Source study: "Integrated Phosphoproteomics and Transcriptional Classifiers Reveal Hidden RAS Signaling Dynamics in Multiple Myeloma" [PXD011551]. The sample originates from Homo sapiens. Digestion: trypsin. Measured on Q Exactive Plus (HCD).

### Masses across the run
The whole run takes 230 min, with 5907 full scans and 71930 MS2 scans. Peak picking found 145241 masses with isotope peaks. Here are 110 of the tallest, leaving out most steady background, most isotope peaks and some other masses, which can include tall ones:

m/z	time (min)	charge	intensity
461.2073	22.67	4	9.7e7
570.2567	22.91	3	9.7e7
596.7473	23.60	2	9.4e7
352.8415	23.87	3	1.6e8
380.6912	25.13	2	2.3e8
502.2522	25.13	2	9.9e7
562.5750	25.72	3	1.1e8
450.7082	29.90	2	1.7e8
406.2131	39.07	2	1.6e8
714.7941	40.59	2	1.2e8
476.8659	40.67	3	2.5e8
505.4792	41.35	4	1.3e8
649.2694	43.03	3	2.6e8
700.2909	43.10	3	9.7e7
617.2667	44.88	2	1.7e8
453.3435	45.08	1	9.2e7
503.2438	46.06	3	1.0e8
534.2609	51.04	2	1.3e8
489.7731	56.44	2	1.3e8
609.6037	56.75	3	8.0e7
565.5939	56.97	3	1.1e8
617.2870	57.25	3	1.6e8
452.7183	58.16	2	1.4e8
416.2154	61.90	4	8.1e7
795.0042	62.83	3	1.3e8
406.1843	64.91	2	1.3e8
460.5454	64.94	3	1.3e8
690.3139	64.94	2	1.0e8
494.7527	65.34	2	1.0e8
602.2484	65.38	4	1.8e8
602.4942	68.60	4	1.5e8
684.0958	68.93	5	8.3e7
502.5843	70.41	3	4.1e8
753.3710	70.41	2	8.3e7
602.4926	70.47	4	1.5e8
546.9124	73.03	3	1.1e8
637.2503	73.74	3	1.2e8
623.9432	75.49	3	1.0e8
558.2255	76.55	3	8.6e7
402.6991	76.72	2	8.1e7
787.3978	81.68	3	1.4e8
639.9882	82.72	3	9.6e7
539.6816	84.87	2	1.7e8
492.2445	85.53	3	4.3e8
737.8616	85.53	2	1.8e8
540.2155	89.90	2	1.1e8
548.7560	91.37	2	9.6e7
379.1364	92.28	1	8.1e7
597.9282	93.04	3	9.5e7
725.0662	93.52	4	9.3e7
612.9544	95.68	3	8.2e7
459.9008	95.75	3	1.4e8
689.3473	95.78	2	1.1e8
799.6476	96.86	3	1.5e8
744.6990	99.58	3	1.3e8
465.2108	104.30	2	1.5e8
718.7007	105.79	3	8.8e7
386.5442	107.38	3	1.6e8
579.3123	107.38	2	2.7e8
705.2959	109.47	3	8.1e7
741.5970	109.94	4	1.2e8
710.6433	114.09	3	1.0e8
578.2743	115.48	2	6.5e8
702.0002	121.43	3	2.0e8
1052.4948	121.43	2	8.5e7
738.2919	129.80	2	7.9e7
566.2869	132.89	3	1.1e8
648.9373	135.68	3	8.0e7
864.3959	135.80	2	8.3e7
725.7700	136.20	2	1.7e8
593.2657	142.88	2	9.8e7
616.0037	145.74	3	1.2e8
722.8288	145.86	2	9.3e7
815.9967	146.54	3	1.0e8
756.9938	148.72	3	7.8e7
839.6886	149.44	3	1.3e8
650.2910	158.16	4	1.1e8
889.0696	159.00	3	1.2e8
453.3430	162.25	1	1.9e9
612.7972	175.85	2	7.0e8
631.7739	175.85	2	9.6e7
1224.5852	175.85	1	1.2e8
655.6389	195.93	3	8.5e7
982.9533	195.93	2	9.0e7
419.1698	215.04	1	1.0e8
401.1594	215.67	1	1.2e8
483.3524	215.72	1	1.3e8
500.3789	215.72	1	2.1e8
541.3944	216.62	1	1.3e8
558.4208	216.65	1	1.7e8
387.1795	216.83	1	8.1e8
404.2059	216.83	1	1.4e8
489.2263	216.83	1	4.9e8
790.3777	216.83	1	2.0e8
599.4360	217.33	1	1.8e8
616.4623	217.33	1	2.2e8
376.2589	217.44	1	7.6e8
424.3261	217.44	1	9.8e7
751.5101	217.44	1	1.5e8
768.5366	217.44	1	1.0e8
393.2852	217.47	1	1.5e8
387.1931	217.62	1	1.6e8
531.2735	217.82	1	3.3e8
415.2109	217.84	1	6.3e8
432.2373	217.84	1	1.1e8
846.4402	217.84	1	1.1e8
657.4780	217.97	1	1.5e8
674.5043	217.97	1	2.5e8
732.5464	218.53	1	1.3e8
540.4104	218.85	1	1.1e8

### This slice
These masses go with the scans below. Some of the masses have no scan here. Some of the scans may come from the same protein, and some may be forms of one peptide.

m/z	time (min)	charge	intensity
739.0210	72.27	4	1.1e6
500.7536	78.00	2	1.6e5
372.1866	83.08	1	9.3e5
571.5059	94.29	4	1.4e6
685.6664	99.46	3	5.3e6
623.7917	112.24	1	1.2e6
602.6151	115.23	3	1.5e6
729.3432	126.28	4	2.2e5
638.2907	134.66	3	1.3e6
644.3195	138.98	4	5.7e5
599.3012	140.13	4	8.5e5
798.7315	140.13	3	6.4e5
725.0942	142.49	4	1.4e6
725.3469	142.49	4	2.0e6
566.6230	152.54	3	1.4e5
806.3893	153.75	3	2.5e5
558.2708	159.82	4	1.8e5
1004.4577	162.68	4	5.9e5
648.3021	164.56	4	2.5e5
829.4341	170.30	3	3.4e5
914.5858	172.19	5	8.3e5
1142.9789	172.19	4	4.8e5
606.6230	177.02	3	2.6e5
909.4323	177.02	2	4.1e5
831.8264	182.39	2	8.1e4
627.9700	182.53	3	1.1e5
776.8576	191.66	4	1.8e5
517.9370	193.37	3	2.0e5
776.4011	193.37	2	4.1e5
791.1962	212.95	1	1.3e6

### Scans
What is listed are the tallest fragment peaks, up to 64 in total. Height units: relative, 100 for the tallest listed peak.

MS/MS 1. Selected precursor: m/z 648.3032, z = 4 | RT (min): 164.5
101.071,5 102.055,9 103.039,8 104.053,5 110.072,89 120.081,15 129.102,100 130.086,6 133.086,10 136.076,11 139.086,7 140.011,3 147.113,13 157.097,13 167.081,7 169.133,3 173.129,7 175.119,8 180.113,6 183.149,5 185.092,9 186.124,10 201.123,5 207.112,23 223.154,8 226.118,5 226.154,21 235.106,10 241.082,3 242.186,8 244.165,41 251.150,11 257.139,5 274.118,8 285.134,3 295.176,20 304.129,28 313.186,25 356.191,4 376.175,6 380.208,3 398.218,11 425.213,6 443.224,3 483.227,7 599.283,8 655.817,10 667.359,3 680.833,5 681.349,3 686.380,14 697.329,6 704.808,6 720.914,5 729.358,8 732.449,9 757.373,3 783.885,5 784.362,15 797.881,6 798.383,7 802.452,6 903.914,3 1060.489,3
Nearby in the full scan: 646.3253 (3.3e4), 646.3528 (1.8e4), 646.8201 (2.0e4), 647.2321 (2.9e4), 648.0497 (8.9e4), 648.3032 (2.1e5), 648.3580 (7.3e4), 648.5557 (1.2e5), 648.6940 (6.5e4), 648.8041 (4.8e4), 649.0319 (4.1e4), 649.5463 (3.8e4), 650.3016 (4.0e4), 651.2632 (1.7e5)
Interpretation: unassigned

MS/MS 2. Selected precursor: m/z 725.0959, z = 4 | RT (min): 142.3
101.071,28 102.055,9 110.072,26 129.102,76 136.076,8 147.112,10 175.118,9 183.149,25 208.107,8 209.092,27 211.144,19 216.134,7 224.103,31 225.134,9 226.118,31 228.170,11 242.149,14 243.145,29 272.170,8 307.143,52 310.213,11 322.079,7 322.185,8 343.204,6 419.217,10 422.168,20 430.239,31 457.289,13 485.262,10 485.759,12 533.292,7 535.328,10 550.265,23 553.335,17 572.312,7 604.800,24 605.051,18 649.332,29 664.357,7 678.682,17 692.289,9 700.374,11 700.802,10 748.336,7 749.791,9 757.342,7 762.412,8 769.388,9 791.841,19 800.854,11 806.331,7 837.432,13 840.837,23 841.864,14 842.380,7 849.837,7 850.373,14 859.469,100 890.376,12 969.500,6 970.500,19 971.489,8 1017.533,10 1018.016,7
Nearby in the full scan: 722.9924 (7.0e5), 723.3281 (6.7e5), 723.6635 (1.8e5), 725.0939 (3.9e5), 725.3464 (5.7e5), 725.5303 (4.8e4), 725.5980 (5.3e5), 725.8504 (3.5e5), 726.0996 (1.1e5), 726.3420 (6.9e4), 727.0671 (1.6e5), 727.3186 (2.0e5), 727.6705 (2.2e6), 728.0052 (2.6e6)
Interpretation: NKSTSSAMS[+79.9663]GSHQDLSVIQPIVKDC[+57.0215]K, less likely; NKSTSS[+79.9663]AMSGSHQDLSVIQPIVKDC[+57.0215]K, less likely; NKS[+79.9663]TSSAMSGSHQDLSVIQPIVKDC[+57.0215]K, less likely; NKSTS[+79.9663]SAMSGSHQDLSVIQPIVKDC[+57.0215]K, less likely
The fragments leave the site open.
Ion assignments for the leading candidate: 101.071: imm Q, 110.072: imm H, 129.102: y1-H2O+, 147.112: y1+, 183.149: int. PI-CO, 211.144: int. PI, 216.134: int. KS, 225.134: b2-H2O+, 226.118: b2-NH3+, 228.170: int. VK, 242.149: int. IQ, 243.145: b2+, 307.143: y2+, 310.213: int. PIV, 422.168: y3+, 430.239: y7++, 485.262: y8-H2O++, 485.759: y8-NH3++, 550.265: y4+, 553.335: int. PIVKD, 649.332: y5+, 700.802: b14-H3PO4++, 757.342: b15-H3PO4++, 762.412: y6+, 800.854: b16-H3PO4++, 806.331: b15++, 840.837: b16-H2O++, 849.837: b16++, 859.469: y7+, 890.376: b17-H2O++, 970.500: y8-NH3+

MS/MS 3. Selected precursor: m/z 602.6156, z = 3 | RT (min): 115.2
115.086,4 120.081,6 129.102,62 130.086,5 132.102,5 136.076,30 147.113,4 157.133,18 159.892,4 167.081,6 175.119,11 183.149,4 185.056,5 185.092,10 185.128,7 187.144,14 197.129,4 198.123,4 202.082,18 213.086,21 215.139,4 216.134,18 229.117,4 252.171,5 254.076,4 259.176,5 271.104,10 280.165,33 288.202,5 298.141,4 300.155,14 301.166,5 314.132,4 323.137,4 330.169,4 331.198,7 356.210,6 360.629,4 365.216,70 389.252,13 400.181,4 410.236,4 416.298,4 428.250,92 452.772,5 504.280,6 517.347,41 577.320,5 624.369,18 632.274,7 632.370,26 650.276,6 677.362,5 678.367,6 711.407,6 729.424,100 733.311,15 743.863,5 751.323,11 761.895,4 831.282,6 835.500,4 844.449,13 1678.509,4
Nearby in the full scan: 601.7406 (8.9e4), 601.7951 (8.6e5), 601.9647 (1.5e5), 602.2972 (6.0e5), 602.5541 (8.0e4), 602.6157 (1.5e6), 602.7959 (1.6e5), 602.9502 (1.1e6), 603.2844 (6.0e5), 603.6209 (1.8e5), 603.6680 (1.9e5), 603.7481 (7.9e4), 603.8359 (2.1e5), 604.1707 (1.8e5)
Interpretation: SKS[+79.9663]DSYTLDPDTLRK, more likely than not; SKSDS[+79.9663]YTLDPDTLRK, less likely; S[+79.9663]KSDSYTLDPDTLRK, less likely
The fragments leave the site open.
Ion assignments for the leading candidate: 129.102: y1-H2O+, 130.086: y1-NH3+, 136.076: imm Y, 147.113: y1+, 185.092: int. DP-CO, 187.144: int. TL-CO, 197.129: int. TL-H2O, 198.123: b2-H2O+, 213.086: int. DP, 215.139: int. TL, 216.134: b2+, 229.117: int. LD, 259.176: y4++, 314.132: int. PDT, 356.210: y6-H2O++, 365.216: y6++, 400.181: b4-H3PO4+, 416.298: y3+, 517.347: y4+, 632.370: y5+, 650.276: b6-H3PO4+, 711.407: y6-H2O+, 729.424: y6+, 751.323: b7-H3PO4+, 844.449: y7+

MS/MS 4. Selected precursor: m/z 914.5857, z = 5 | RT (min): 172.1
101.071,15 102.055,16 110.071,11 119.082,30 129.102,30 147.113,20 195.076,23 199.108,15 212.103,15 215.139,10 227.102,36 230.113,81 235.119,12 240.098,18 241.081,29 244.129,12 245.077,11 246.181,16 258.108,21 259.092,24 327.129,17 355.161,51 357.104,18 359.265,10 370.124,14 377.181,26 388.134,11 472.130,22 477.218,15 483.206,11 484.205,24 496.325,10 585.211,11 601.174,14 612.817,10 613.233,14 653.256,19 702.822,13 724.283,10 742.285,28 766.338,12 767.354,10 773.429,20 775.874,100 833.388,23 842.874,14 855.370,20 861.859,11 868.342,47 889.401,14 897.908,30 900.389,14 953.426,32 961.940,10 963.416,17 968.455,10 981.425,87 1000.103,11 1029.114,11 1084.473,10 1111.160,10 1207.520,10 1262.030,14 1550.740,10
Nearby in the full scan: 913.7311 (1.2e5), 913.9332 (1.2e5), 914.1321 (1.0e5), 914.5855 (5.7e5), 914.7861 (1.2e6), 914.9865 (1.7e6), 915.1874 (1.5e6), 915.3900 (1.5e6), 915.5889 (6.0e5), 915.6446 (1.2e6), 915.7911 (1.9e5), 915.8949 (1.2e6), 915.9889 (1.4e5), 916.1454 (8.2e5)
Interpretation: GSAPHSESDLPEQEEEILGS[+79.9663]DDDEQEDPNDYC[+57.0215]KGGYHLVK, highly likely
Ion assignments: 101.071: imm Q, 102.055: imm E, 110.071: imm H, 129.102: y1-H2O+, 147.113: y1+, 246.181: y2+, 327.129: int. DPN, 355.161: int. PEQ, 359.265: y3+, 370.124: int. EEE-H2O, 388.134: int. EEE, 484.205: int. PEQE, 496.325: y4+, 612.817: y10++, 653.256: int. PHSESD, 742.285: int. PEQEEE, 767.354: y13-NH3++, 773.429: y7+, 775.874: y13++, 833.388: y14++, 861.859: b16++, 868.342: b9+, 889.401: y15-NH3++, 897.908: y15++, 953.426: y16-NH3++, 961.940: y16++, 963.416: b10-H2O+, 981.425: b10+, 1207.520: b12+, 1262.030: y22-H3PO4++, 1550.740: y13+

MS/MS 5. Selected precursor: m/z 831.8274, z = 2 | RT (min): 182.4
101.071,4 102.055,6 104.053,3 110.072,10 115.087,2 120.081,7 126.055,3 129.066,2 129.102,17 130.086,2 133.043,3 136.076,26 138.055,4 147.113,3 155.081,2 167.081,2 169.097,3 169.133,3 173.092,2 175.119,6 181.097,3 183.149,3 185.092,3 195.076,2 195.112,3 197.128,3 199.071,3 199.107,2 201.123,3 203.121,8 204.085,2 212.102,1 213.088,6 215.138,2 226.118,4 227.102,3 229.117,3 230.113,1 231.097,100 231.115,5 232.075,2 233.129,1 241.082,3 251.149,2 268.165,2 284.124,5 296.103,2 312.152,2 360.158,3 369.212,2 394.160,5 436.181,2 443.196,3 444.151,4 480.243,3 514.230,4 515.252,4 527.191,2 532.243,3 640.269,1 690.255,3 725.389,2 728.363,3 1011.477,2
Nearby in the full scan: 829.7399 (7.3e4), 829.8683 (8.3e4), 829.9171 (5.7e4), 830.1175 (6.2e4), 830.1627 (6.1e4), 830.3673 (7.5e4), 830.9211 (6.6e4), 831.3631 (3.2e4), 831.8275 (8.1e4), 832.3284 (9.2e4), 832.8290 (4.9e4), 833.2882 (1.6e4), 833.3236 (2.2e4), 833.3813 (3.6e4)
Interpretation: MVETALT[+79.9663]PDAC[+57.0215]YPD, almost certain
Ion assignments: 102.055: imm E, 104.053: imm M, 133.043: imm C(cam), 136.076: imm Y, 155.081: int. TA-H2O, 173.092: int. TA, 201.123: int. VE-CO, 203.121: a2+, 213.088: y2-H2O+, 229.117: int. VE, 231.097: y2+, 231.115: b2+, 232.075: int. AC[+57.0215], 284.124: int. PDA, 360.158: b3+, 394.160: y3+, 443.196: b4-H2O+, 444.151: int. PDAC[+57.0215], 514.230: b5-H2O+, 532.243: b5+, 728.363: b7-H3PO4+, 1011.477: b10-H3PO4+

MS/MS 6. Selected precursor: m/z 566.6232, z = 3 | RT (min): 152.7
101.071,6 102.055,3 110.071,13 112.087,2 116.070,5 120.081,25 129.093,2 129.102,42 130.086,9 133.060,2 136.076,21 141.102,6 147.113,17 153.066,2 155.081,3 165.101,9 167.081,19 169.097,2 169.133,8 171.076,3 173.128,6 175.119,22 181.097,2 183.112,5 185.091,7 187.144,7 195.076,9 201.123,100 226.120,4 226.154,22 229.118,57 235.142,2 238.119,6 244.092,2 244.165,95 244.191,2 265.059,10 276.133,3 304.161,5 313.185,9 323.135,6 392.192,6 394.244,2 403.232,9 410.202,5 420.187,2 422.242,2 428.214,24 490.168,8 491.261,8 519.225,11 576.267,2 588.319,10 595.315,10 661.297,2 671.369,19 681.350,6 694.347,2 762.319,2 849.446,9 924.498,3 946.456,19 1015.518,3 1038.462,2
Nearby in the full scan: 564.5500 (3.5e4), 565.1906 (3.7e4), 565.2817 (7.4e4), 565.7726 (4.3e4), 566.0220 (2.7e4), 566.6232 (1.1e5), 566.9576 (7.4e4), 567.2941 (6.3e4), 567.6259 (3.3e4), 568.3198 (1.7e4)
Interpretation: DLLPS[+79.9663]PAGPVPSKDPK, highly likely
Ion assignments: 129.102: y1-H2O+, 130.086: y1-NH3+, 141.102: int. PA-CO, 147.113: y1+, 155.081: int. GP, 167.081: int. PS-H2O, 169.097: int. PA, 185.091: int. PS, 201.123: a2+, 226.120: int. PAG, 226.154: y2-H2O+, 229.118: b2+, 235.142: y4-H2O++, 244.165: y2+, 265.059: int. PS[+79.9663], 313.185: int. PSK, 422.242: int. PAGPV, 428.214: int. PSKD, 490.168: int. PS[+79.9663]PAG, 671.369: y6+

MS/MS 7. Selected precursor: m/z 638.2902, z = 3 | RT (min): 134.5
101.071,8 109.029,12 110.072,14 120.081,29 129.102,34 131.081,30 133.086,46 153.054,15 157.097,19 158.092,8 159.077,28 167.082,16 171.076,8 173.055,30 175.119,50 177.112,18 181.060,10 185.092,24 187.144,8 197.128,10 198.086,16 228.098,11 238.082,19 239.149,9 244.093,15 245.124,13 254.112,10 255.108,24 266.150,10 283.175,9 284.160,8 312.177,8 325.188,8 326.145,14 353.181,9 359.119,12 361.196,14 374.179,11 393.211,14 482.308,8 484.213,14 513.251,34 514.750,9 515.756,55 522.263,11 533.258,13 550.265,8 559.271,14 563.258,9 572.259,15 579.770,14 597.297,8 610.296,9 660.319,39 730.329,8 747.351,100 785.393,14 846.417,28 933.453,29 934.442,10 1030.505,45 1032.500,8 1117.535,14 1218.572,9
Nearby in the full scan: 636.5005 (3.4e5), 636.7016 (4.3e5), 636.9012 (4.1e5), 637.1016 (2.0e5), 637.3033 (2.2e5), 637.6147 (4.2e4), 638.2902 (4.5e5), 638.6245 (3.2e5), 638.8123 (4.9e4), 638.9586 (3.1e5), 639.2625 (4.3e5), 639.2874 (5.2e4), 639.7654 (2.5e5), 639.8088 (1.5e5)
Interpretation: SAS[+79.9663]QGALTSPSVSFSNHR, highly likely; S[+79.9663]ASQGALTSPSVSFSNHR, less likely
The fragments leave the site open.
Ion assignments for the leading candidate: 101.071: imm Q, 110.072: imm H, 120.081: imm F, 131.081: a2+, 157.097: int. SP-CO, 158.092: y1-NH3+, 159.077: b2+, 167.082: int. SP-H2O, 175.119: y1+, 185.092: int. SP, 228.098: b3-H3PO4+, 266.150: int. PSV-H2O, 284.160: int. PSV, 312.177: y2+, 374.179: y6++, 484.213: b6-H3PO4+, 513.251: y4+, 515.756: y9++, 550.265: y10-H2O++, 559.271: y10++, 597.297: b7-H3PO4+, 660.319: y5+, 730.329: y6-NH3+, 747.351: y6+, 846.417: y7+, 933.453: y8+, 1030.505: y9+, 1117.535: y10+, 1218.572: y11+

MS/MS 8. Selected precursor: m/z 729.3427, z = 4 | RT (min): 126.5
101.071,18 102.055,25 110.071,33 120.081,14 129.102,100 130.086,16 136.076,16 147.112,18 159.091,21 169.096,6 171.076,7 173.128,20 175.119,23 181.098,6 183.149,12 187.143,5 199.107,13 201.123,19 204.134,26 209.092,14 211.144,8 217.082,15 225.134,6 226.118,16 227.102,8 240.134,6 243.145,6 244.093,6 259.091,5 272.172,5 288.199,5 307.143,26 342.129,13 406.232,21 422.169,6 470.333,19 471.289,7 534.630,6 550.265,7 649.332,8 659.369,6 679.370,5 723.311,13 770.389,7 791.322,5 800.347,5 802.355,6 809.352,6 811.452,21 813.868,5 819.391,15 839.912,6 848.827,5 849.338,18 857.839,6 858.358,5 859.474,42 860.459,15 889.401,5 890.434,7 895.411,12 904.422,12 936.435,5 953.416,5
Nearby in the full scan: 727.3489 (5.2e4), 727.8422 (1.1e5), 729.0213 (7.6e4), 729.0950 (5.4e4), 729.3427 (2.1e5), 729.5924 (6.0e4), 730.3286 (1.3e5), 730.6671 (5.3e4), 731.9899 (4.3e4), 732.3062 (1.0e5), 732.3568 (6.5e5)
Interpretation: NKS[+79.9663]TSSAM[+15.9949]SGSHQDLSVIQPIVKDC[+57.0215]K via the M+1 peak, less likely; NKSTS[+79.9663]SAM[+15.9949]SGSHQDLSVIQPIVKDC[+57.0215]K via the M+1 peak, less likely; NKSTSS[+79.9663]AM[+15.9949]SGSHQDLSVIQPIVKDC[+57.0215]K via the M+1 peak, less likely; NKSTSSAM[+15.9949]SGSHQDLS[+79.9663]VIQPIVKDC[+57.0215]K via the M+1 peak, less likely
The fragments leave the site open.
Ion assignments for the leading candidate: 101.071: imm Q, 110.071: imm H, 129.102: y1-H2O+, 130.086: y1-NH3+, 147.112: y1+, 225.134: b2-H2O+, 226.118: b2-NH3+, 243.145: b2+, 307.143: y2+, 422.169: y3+, 550.265: y4+, 649.332: y5+, 848.827: b16-H2O++, 857.839: b16++, 859.474: y7+

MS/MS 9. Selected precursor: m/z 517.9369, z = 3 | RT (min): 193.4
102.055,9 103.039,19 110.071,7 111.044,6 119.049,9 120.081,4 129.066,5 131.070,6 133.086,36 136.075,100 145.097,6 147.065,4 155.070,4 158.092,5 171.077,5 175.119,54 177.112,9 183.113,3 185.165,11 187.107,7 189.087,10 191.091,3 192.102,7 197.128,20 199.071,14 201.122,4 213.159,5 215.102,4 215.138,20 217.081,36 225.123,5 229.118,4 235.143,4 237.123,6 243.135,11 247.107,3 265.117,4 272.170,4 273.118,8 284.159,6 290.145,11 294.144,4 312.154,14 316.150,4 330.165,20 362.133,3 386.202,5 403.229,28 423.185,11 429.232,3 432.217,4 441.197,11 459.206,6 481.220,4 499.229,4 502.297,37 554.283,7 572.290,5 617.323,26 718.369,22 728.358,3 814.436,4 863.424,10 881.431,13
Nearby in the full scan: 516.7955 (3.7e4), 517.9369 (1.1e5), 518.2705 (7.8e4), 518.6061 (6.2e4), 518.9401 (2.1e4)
Interpretation: ELSELVYTDVLDR, almost certain
Ion assignments: 102.055: a1+, 136.075: imm Y, 158.092: y1-NH3+, 175.119: y1+, 183.113: int. LS-H2O, 185.165: int. LV-CO, 187.107: int. DV-CO, 189.087: int. SE-CO, 199.071: int. SE-H2O, 201.122: int. LS, 213.159: int. LV, 215.102: int. DV, 215.138: a2+, 217.081: int. SE, 225.123: b2-H2O+, 229.118: int. LD, 237.123: int. YT-CO, 243.135: b2+, 247.107: int. YT-H2O, 265.117: int. YT, 273.118: y2-NH3+, 290.145: y2+, 312.154: b3-H2O+, 316.150: int. TDV, 330.165: b3+, 386.202: y3-NH3+, 403.229: y3+, 429.232: int. SELV, 432.217: y7-H2O++, 441.197: b4-H2O+, 459.206: b4+, 502.297: y4+, 554.283: b5-H2O+, 572.290: b5+, 617.323: y5+, 718.369: y6+, 863.424: y7-H2O+, 881.431: y7+

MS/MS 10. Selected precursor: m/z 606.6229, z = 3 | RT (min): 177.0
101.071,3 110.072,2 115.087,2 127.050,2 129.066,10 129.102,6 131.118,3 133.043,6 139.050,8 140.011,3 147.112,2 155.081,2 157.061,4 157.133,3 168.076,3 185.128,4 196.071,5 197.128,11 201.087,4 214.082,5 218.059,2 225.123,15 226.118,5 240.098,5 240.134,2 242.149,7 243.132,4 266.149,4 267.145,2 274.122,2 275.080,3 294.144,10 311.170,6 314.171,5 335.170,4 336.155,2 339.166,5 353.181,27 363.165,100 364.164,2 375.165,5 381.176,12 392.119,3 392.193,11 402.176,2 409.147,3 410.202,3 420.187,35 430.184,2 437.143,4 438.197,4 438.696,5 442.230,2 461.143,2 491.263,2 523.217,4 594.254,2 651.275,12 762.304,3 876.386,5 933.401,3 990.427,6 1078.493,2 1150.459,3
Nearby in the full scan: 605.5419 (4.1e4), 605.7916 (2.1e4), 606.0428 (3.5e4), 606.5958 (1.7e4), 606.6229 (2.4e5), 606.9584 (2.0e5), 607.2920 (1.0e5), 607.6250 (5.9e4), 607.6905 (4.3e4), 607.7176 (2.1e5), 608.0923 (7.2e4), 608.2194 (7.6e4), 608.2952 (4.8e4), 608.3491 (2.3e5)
Interpretation: GALEALLC[+57.0215]GGPQGAC[+57.0215]SEK, almost certain
Ion assignments: 101.071: a2+, 129.066: b2+, 129.102: y1-H2O+, 133.043: imm C(cam), 147.112: y1+, 242.149: b3+, 275.080: int. C[+57.0215]GG, 314.171: int. ALE, 353.181: b4-H2O+, 430.184: y8-NH3++, 438.696: y8++, 442.230: b5+, 523.217: y4+, 594.254: y5+, 651.275: y6+, 762.304: y7-NH3+, 876.386: y8+, 933.401: y9+, 990.427: y10+, 1150.459: y11+

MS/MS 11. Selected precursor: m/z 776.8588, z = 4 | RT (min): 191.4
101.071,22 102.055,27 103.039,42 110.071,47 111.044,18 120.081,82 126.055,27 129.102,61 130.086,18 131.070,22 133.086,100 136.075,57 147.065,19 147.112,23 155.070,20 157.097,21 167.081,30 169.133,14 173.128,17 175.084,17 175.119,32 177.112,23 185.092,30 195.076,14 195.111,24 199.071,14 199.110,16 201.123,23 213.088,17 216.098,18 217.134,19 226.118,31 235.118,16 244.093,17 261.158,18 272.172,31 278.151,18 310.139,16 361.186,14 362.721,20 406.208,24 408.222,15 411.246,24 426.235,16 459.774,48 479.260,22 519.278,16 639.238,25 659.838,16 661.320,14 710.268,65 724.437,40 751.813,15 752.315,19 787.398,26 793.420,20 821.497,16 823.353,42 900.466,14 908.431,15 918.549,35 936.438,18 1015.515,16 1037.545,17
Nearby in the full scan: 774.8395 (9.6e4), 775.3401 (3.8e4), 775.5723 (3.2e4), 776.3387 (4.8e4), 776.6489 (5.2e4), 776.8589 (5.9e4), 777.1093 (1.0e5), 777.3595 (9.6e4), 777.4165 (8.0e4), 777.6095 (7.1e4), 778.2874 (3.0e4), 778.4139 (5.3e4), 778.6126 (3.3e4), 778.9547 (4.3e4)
Interpretation: HEDEQALLDQNSQT[+79.9663]PPPSPFSVQAFNK, about even; HEDEQALLDQNS[+79.9663]QTPPPSPFSVQAFNK, less likely
The fragments leave the site open.
Ion assignments for the leading candidate: 101.071: imm Q, 102.055: imm E, 110.071: imm H, 120.081: imm F, 129.102: y1-H2O+, 130.086: y1-NH3+, 147.112: y1+, 261.158: y2+, 408.222: y3+, 479.260: y4+, 519.278: y9++, 639.238: b5+, 659.838: y12++, 710.268: b6+, 793.420: y7+, 823.353: b7+, 936.438: b8+, 1037.545: y9+

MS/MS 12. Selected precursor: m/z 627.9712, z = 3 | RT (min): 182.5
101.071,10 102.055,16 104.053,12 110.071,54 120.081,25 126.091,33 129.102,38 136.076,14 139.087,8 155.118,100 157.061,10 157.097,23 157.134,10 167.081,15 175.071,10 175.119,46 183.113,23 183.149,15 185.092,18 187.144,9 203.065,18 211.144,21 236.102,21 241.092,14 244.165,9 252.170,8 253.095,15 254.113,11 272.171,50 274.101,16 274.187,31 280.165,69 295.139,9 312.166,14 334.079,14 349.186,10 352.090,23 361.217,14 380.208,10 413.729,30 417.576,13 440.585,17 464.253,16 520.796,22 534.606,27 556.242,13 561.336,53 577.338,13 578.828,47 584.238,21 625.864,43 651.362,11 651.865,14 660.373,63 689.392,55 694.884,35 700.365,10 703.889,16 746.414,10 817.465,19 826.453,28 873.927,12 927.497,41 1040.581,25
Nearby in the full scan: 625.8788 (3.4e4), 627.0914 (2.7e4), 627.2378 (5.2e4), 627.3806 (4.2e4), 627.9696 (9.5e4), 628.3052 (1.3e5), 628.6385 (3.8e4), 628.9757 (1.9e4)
Interpretation: unknown

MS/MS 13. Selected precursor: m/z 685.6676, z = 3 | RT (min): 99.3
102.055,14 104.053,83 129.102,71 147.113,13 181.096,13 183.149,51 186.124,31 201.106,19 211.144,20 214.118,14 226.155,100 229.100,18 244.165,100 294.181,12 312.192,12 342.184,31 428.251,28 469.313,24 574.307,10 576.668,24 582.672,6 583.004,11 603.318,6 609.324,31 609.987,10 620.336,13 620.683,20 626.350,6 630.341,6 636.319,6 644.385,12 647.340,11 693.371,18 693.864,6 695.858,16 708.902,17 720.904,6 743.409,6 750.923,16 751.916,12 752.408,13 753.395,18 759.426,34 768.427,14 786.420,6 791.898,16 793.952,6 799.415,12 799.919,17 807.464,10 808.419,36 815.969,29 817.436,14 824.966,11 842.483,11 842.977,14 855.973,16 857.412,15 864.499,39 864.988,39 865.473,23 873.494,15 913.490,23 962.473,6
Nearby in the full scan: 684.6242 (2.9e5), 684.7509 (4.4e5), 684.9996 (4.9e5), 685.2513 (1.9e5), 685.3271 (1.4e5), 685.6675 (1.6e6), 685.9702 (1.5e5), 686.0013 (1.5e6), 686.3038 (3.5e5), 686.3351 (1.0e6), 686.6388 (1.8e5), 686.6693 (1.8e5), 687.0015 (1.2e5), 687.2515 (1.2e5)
Interpretation: MPLTEPLRGRS[+79.9663]TS[+79.9663]PKPK, about even; MPLTEPLRGRST[+79.9663]S[+79.9663]PKPK, less likely
The fragments leave the site open.
Ion assignments for the leading candidate: 102.055: imm E, 104.053: imm M, 129.102: y1-H2O+, 147.113: y1+, 201.106: a2+, 226.155: y2-H2O+, 229.100: b2+, 244.165: y2+, 294.181: int. PLT-H2O, 312.192: int. PLT, 342.184: b3+, 469.313: y4+, 693.371: y12-H3PO4++, 808.419: y14-H3PO4++, 857.412: y14++, 913.490: y16-H3PO4++, 962.473: y16++

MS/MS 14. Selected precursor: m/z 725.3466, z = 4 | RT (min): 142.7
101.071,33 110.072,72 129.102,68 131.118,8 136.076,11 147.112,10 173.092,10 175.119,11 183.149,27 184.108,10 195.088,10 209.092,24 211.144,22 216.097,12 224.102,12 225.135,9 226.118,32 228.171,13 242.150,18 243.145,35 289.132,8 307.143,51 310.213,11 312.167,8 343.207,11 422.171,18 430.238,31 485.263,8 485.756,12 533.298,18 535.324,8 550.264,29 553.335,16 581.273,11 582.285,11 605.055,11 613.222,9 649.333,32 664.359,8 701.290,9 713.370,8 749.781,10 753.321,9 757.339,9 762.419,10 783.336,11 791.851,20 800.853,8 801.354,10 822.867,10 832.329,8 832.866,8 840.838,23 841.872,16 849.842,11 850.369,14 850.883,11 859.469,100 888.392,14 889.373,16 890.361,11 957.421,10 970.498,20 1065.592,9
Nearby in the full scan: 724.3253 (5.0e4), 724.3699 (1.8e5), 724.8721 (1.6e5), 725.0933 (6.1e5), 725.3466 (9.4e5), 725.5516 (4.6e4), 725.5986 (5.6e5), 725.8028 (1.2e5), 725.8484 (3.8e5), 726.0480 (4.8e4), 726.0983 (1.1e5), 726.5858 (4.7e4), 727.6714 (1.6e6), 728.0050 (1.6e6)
Interpretation: NKS[+79.9663]TSSAMSGSHQDLSVIQPIVKDC[+57.0215]K via the M+1 peak, less likely; NKSTSSAMS[+79.9663]GSHQDLSVIQPIVKDC[+57.0215]K via the M+1 peak, less likely; NKSTSS[+79.9663]AMSGSHQDLSVIQPIVKDC[+57.0215]K via the M+1 peak, less likely; NKSTSSAMSGS[+79.9663]HQDLSVIQPIVKDC[+57.0215]K via the M+1 peak, less likely
The fragments leave the site open.
Ion assignments for the leading candidate: 101.071: imm Q, 110.072: imm H, 129.102: y1-H2O+, 147.112: y1+, 183.149: int. PI-CO, 211.144: int. PI, 225.135: b2-H2O+, 226.118: b2-NH3+, 228.171: int. VK, 242.150: int. IQ, 243.145: b2+, 289.132: y2-H2O+, 307.143: y2+, 310.213: int. PIV, 312.167: b3-H3PO4+, 422.171: y3+, 430.238: y7++, 485.263: y8-H2O++, 485.756: y8-NH3++, 550.264: y4+, 553.335: int. PIVKD, 649.333: y5+, 749.781: b14++, 757.339: b15-H3PO4++, 762.419: y6+, 800.853: b16-H3PO4++, 801.354: b16-H3PO4++ 13C, 840.838: b16-H2O++, 849.842: b16++, 859.469: y7+, 970.498: y8-NH3+

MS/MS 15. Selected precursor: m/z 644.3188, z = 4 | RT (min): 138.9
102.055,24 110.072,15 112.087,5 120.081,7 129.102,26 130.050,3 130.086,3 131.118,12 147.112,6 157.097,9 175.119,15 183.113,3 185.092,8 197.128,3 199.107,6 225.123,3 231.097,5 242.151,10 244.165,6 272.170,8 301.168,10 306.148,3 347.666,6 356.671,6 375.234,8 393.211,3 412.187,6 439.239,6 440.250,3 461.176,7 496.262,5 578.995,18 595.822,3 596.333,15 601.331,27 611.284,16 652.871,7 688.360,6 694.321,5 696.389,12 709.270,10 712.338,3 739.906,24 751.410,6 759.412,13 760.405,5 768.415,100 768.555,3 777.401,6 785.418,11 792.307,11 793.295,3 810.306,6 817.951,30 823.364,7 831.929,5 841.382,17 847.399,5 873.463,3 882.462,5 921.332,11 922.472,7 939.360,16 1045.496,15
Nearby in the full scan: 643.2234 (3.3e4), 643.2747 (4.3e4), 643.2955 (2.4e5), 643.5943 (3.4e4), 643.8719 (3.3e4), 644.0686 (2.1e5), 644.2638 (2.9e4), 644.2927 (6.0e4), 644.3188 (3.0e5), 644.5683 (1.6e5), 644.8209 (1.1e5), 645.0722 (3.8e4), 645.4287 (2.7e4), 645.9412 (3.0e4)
Interpretation: RVNS[+79.9663]GDTEVGSSLLRHPSPELSR via the M+1 peak, almost certain
Ion assignments: 102.055: imm E, 110.072: imm H, 112.087: imm R-NH3, 120.081: b2-NH3++, 129.102: int. VG-CO, 157.097: int. VG, 175.119: y1+, 185.092: int. PS, 231.097: int. TE, 301.168: y5++, 306.148: b6-H3PO4++, 356.671: b7-H3PO4++, 375.234: y3+, 393.211: y7++, 439.239: b4-H3PO4+, 461.176: b8-H2O++, 496.262: b5-H3PO4+, 596.333: y10++, 601.331: y5+, 611.284: b6-H3PO4+, 652.871: y11++, 688.360: y6+, 696.389: y12++, 709.270: b6+, 712.338: b7-H3PO4+, 739.906: y13++, 759.412: y14-H2O++, 768.415: y14++, 777.401: b15-H3PO4++, 785.418: y7+, 792.307: b7-H2O+, 810.306: b7+, 817.951: y15++, 841.382: b8-H3PO4+, 873.463: y16-H2O++, 922.472: y8+, 939.360: b8+

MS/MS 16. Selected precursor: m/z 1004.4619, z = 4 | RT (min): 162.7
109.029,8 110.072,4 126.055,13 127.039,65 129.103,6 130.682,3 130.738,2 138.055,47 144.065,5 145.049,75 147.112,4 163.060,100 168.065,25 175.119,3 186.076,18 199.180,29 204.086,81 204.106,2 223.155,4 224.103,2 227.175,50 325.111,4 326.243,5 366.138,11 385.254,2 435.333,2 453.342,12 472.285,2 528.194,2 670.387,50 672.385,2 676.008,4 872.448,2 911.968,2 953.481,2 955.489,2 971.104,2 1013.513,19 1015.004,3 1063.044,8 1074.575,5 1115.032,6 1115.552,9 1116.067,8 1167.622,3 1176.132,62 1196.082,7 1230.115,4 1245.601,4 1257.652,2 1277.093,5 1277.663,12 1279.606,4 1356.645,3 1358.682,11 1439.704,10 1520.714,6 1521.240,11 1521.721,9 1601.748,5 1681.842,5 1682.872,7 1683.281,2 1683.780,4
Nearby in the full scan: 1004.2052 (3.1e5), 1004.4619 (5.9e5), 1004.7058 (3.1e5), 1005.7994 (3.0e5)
Interpretation: IIVPLNNREN[+1864.6342]ISDPTSPLR via the M+2 peak, highly likely
Ion assignments: 138.055: HexNAc fragment oxonium, 144.065: HexNAc fragment oxonium, 168.065: HexNAc-2H2O oxonium, 175.119: y1+, 186.076: HexNAc-H2O oxonium, 199.180: a2+, 204.086: HexNAc oxonium, 227.175: b2+, 326.243: b3+, 366.138: HexHexNAc oxonium, 385.254: y3+, 472.285: y4+, 528.194: Hex2HexNAc oxonium, 670.387: y6+, 872.448: y8+, 911.968: y16++, 1176.132: Y1++, 1277.663: Y2++, 1358.682: Y3++

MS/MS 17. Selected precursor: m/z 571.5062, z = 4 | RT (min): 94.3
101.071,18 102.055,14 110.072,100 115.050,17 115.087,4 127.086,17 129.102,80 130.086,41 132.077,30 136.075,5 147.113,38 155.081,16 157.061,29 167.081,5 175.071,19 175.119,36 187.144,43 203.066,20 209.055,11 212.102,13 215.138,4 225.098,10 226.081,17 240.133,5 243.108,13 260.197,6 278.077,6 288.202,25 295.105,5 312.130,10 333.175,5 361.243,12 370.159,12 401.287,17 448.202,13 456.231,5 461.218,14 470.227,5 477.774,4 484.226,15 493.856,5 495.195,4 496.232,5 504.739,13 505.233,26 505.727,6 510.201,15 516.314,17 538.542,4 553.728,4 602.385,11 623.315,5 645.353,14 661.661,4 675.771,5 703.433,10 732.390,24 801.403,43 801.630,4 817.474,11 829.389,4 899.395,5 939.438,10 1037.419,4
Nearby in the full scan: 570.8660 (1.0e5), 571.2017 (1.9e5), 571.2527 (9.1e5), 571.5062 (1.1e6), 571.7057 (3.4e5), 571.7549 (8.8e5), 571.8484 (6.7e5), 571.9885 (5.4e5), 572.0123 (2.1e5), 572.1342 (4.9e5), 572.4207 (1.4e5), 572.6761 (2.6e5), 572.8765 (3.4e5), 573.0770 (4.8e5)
Interpretation: SDSHSRS[+79.9663]LS[+79.9663]PNHNTLQTLK via the M+1 peak, about even; SDSHS[+79.9663]RSLS[+79.9663]PNHNTLQTLK via the M+1 peak, less likely; SDS[+79.9663]HSRSLS[+79.9663]PNHNTLQTLK via the M+1 peak, less likely
The fragments leave the site open.
Ion assignments for the leading candidate: 101.071: imm Q, 110.072: imm H, 129.102: y1-H2O+, 130.086: y1-NH3+, 147.113: y1+, 175.071: a2+, 203.066: b2+, 260.197: y2+, 312.130: int. SHS, 361.243: y3+, 370.159: b7-H3PO4++, 477.774: y8++, 510.201: b9-H3PO4++, 602.385: y5+, 703.433: y6+, 817.474: y7+

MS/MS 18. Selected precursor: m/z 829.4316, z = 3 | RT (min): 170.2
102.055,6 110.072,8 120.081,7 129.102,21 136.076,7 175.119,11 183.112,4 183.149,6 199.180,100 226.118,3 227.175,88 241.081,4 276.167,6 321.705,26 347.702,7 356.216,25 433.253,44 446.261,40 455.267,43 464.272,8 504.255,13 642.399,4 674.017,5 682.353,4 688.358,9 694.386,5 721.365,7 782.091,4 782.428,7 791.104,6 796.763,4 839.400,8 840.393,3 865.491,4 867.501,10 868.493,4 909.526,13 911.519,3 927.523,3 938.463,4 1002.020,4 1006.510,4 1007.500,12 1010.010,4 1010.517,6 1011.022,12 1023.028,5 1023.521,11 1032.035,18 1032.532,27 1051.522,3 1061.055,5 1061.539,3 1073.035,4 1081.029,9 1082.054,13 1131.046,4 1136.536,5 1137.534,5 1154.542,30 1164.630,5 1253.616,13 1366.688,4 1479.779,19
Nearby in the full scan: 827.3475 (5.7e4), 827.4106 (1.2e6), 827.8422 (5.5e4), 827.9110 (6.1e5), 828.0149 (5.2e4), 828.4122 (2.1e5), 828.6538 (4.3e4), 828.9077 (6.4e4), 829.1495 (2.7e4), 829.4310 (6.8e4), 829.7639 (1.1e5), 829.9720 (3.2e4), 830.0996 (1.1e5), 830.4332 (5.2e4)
Interpretation: IIVPLNN[+0.9840]RENISDPT[+79.9663]SPLRTR, about even; IIVPLN[+0.9840]NRENISDPT[+79.9663]SPLRTR, less likely; IIVPLNNREN[+0.9840]ISDPT[+79.9663]SPLRTR, less likely
Ion assignments for the leading candidate: 102.055: imm E, 175.119: y1+, 199.180: a2+, 227.175: b2+, 276.167: y2+, 321.705: y5++, 356.216: y6-H2O++, 455.267: y8-H3PO4++, 504.255: y8++, 642.399: y5+, 796.763: precursor-H3PO4+++, 909.526: y8-H3PO4+, 1007.500: y8+, 1032.035: y18-H3PO4++, 1032.532: y18-H3PO4++ 13C, 1081.029: y18++, 1164.630: b10+, 1479.779: b13+

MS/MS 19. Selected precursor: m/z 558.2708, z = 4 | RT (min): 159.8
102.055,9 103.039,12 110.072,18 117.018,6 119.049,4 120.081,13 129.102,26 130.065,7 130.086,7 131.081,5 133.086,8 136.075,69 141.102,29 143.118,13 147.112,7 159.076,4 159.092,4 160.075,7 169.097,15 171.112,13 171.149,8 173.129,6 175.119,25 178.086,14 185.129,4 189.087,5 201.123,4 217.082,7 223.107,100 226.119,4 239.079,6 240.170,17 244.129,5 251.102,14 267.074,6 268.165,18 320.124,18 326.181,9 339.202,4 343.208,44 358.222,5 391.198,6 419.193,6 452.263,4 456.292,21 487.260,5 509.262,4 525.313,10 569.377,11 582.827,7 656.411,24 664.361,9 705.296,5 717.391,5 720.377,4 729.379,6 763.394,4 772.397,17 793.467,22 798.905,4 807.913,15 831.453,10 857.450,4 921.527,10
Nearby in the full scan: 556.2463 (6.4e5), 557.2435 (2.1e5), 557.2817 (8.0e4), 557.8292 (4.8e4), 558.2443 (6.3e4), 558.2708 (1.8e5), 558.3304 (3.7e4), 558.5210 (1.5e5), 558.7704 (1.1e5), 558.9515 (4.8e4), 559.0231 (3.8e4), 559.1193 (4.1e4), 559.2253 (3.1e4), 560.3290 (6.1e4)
Interpretation: SYS[+79.9663]VVASEYDKQHSILPAR, highly likely
Ion assignments: 102.055: imm E, 110.072: imm H, 131.081: int. AS-CO, 136.075: imm Y, 141.102: int. PA-CO, 143.118: int. VA-CO, 159.076: int. AS, 169.097: int. PA, 171.112: int. VA, 173.129: int. SI-CO, 175.119: y1+, 189.087: int. SE-CO, 201.123: int. SI, 217.082: int. SE, 223.107: a2+, 239.079: int. S[+79.9663]V-CO, 244.129: int. DK, 251.102: b2+, 267.074: int. S[+79.9663]V, 320.124: b3-H3PO4+, 326.181: y3-NH3+, 343.208: y3+, 419.193: b4-H3PO4+, 452.263: y8-H2O++, 456.292: y4+, 525.313: y9++, 569.377: y5+, 582.827: y10++, 656.411: y6+, 664.361: y11++, 763.394: y13-H2O++, 772.397: y13++, 793.467: y7+, 798.905: y14-H2O++, 807.913: y14++, 857.450: y15++, 921.527: y8+

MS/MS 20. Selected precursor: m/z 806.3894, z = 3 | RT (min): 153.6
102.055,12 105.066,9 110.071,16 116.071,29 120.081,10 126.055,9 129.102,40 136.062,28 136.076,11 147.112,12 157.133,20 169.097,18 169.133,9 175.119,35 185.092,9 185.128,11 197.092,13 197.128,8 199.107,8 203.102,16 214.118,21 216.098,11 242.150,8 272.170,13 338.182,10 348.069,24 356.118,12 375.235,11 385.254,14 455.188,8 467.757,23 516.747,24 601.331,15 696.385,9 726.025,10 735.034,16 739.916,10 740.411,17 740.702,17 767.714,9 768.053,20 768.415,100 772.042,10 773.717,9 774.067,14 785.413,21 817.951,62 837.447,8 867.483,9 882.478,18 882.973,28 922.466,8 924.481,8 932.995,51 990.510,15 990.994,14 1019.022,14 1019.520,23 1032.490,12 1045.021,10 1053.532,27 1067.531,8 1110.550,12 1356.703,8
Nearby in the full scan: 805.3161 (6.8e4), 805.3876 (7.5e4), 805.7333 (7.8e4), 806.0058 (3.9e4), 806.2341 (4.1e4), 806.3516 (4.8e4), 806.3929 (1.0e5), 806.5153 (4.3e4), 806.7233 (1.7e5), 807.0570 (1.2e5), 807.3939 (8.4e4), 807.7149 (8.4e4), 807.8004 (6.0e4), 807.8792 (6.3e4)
Interpretation: VNS[+79.9663]GDTEVGSSLLRHPSPELSR, almost certain
Ion assignments: 102.055: imm E, 110.071: imm H, 175.119: y1+, 185.092: int. PS, 197.092: b2-NH3+, 214.118: b2+, 375.235: y3+, 455.188: b5-H3PO4+, 601.331: y5+, 696.385: y12++, 768.415: y14++, 785.413: y7+, 817.951: y15++, 882.478: y16++, 882.973: y16++ 13C, 922.466: y8+, 924.481: y17-NH3++, 932.995: y17++, 990.510: y18++, 1019.022: y19++, 1019.520: y19++ 13C, 1053.532: y20-H3PO4++, 1110.550: y21-H3PO4++

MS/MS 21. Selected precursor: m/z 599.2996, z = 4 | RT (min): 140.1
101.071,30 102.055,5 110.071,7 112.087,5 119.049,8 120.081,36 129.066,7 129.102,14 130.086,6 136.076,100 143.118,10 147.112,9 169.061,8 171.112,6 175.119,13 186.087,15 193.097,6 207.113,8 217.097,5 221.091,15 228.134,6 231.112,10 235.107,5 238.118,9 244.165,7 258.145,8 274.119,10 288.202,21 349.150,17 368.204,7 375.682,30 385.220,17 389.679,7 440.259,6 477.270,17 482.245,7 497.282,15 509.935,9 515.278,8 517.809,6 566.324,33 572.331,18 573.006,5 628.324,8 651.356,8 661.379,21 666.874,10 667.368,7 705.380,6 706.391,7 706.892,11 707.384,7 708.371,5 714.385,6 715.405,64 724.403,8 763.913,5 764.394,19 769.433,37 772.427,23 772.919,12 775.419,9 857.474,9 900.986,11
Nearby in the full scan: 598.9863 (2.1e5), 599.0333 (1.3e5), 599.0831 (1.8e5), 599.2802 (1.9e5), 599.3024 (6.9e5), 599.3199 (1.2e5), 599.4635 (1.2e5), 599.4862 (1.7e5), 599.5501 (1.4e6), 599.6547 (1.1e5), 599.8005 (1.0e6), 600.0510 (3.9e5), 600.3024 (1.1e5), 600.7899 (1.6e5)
Interpretation: YGQFSGLNPGGRPIT[+79.9663]PPRNSAK, highly likely
Ion assignments: 101.071: imm Q, 112.087: imm R-NH3, 120.081: imm F, 129.102: y1-H2O+, 130.086: y1-NH3+, 136.076: imm Y, 143.118: int. GL-CO, 147.112: y1+, 171.112: int. GL, 186.087: int. GQ, 193.097: a2+, 207.113: int. FS-CO, 217.097: int. FS-H2O, 221.091: b2+, 228.134: int. LN, 235.107: int. FS, 258.145: int. SGL, 349.150: b3+, 368.204: int. PRN, 385.220: y7++, 509.935: y14+++, 666.874: y13-H3PO4++, 715.405: y14-H3PO4++, 764.394: y14++, 769.433: y7+, 772.427: y15-H3PO4++, 857.474: y17-H3PO4++, 900.986: y18-H3PO4++

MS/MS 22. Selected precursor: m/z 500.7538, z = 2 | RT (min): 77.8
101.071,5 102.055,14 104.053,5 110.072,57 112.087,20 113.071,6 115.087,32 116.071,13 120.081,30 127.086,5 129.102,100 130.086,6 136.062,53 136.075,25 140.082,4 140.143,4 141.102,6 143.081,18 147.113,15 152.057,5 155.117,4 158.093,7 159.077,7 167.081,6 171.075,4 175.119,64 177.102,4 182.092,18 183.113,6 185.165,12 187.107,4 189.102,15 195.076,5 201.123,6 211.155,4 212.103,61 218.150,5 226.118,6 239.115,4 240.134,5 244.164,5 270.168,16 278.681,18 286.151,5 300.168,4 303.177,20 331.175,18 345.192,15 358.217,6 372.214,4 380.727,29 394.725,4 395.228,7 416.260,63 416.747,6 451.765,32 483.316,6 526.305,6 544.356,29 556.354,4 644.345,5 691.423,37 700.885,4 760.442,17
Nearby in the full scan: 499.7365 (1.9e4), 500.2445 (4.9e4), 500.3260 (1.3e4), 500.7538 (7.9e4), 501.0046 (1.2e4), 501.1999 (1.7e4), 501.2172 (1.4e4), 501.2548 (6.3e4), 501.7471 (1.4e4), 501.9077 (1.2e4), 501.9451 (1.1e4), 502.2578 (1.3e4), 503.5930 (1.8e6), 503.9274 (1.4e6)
Interpretation: AAS[+79.9663]FKLQR, almost certain
Ion assignments: 101.071: imm Q, 112.087: imm R-NH3, 115.087: a2+, 120.081: imm F, 143.081: b2+, 158.093: y1-NH3+, 175.119: y1+, 212.103: b3-H3PO4+, 286.151: y2-NH3+, 303.177: y2+, 380.727: y6-H3PO4++, 416.260: y3+, 451.765: precursor-H3PO4++, 544.356: y4+, 691.423: y5+, 760.442: y6-H3PO4+

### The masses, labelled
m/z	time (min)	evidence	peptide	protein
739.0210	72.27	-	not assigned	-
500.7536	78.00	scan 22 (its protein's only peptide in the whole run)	AAS[+79.9663]FKLQR	ADAM17 (rests on one peptide)
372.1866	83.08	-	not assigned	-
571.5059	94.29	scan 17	SDSHSRS[+79.9663]LS[+79.9663]PNHNTLQTLK via the M+1 peak (site uncertain)	MYCBP2
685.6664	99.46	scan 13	MPLTEPLRGRS[+79.9663]TS[+79.9663]PKPK (site uncertain)	MYCBP2
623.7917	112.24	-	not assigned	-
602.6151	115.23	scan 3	SKS[+79.9663]DSYTLDPDTLRK (site uncertain)	MYCBP2
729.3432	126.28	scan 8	NKS[+79.9663]TSSAM[+15.9949]SGSHQDLSVIQPIVKDC[+57.0215]K via the M+1 peak (only a guess)	RAB3IP, if the peptide is right
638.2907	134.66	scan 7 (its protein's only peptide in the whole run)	SAS[+79.9663]QGALTSPSVSFSNHR (site uncertain)	ARHGAP21 (rests on one peptide)
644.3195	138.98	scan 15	RVNS[+79.9663]GDTEVGSSLLRHPSPELSR via the M+1 peak	MYCBP2
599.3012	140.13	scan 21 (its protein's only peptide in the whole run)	YGQFSGLNPGGRPIT[+79.9663]PPRNSAK	PPP1CA (rests on one peptide)
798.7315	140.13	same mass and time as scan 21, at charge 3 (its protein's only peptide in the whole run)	YGQFSGLNPGGRPIT[+79.9663]PPRNSAK	PPP1CA (rests on one peptide)
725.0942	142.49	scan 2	NKSTSSAMS[+79.9663]GSHQDLSVIQPIVKDC[+57.0215]K (only a guess)	RAB3IP, if the peptide is right
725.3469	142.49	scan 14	NKS[+79.9663]TSSAMSGSHQDLSVIQPIVKDC[+57.0215]K via the M+1 peak (only a guess)	RAB3IP, if the peptide is right
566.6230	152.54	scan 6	DLLPS[+79.9663]PAGPVPSKDPK	AFF4
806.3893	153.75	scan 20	VNS[+79.9663]GDTEVGSSLLRHPSPELSR	MYCBP2
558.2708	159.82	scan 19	SYS[+79.9663]VVASEYDKQHSILPAR	MYCBP2
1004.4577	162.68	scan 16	IIVPLNNREN[+1864.6342]ISDPTSPLR via the M+2 peak	JCHAIN
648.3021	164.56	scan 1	not assigned	-
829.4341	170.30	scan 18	IIVPLNN[+0.9840]RENISDPT[+79.9663]SPLRTR (only a guess)	JCHAIN, if the peptide is right
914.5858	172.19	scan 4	GSAPHSESDLPEQEEEILGS[+79.9663]DDDEQEDPNDYC[+57.0215]KGGYHLVK	SRPK1
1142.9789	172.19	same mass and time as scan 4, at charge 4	GSAPHSESDLPEQEEEILGS[+79.9663]DDDEQEDPNDYC[+57.0215]KGGYHLVK	SRPK1
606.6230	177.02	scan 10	GALEALLC[+57.0215]GGPQGAC[+57.0215]SEK	MZB1
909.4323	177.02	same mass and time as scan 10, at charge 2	GALEALLC[+57.0215]GGPQGAC[+57.0215]SEK	MZB1
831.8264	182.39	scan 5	MVETALT[+79.9663]PDAC[+57.0215]YPD	JCHAIN
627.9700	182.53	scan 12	not assigned	-
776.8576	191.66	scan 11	HEDEQALLDQNSQT[+79.9663]PPPSPFSVQAFNK (site uncertain)	MYCBP2
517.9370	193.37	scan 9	ELSELVYTDVLDR	MZB1
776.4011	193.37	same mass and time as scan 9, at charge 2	ELSELVYTDVLDR	MZB1
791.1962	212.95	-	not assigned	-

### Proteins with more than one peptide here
- Scans 3, 11, 13, 15, 17, 19 and 20: 7 peptides of E3 ubiquitin-protein ligase MYCBP2 (MYCBP2, O75592). These scans cover residues 2670-2696, 2781-2799, 2869-2883, 2886-2902, 3476-3494 and 3502-3524 of its 4678 residues.
- Scans 5 and 16: 2 peptides of Immunoglobulin J chain (JCHAIN, P01591). These scans cover residues 62-80 and 146-159 of its 159 residues. Scan 18 may belong here too.
- Scans 9 and 10: 2 peptides of Marginal zone B- and B1-cell-specific protein (MZB1, Q8WU39). These scans cover residues 81-93 and 164-181 of its 189 residues.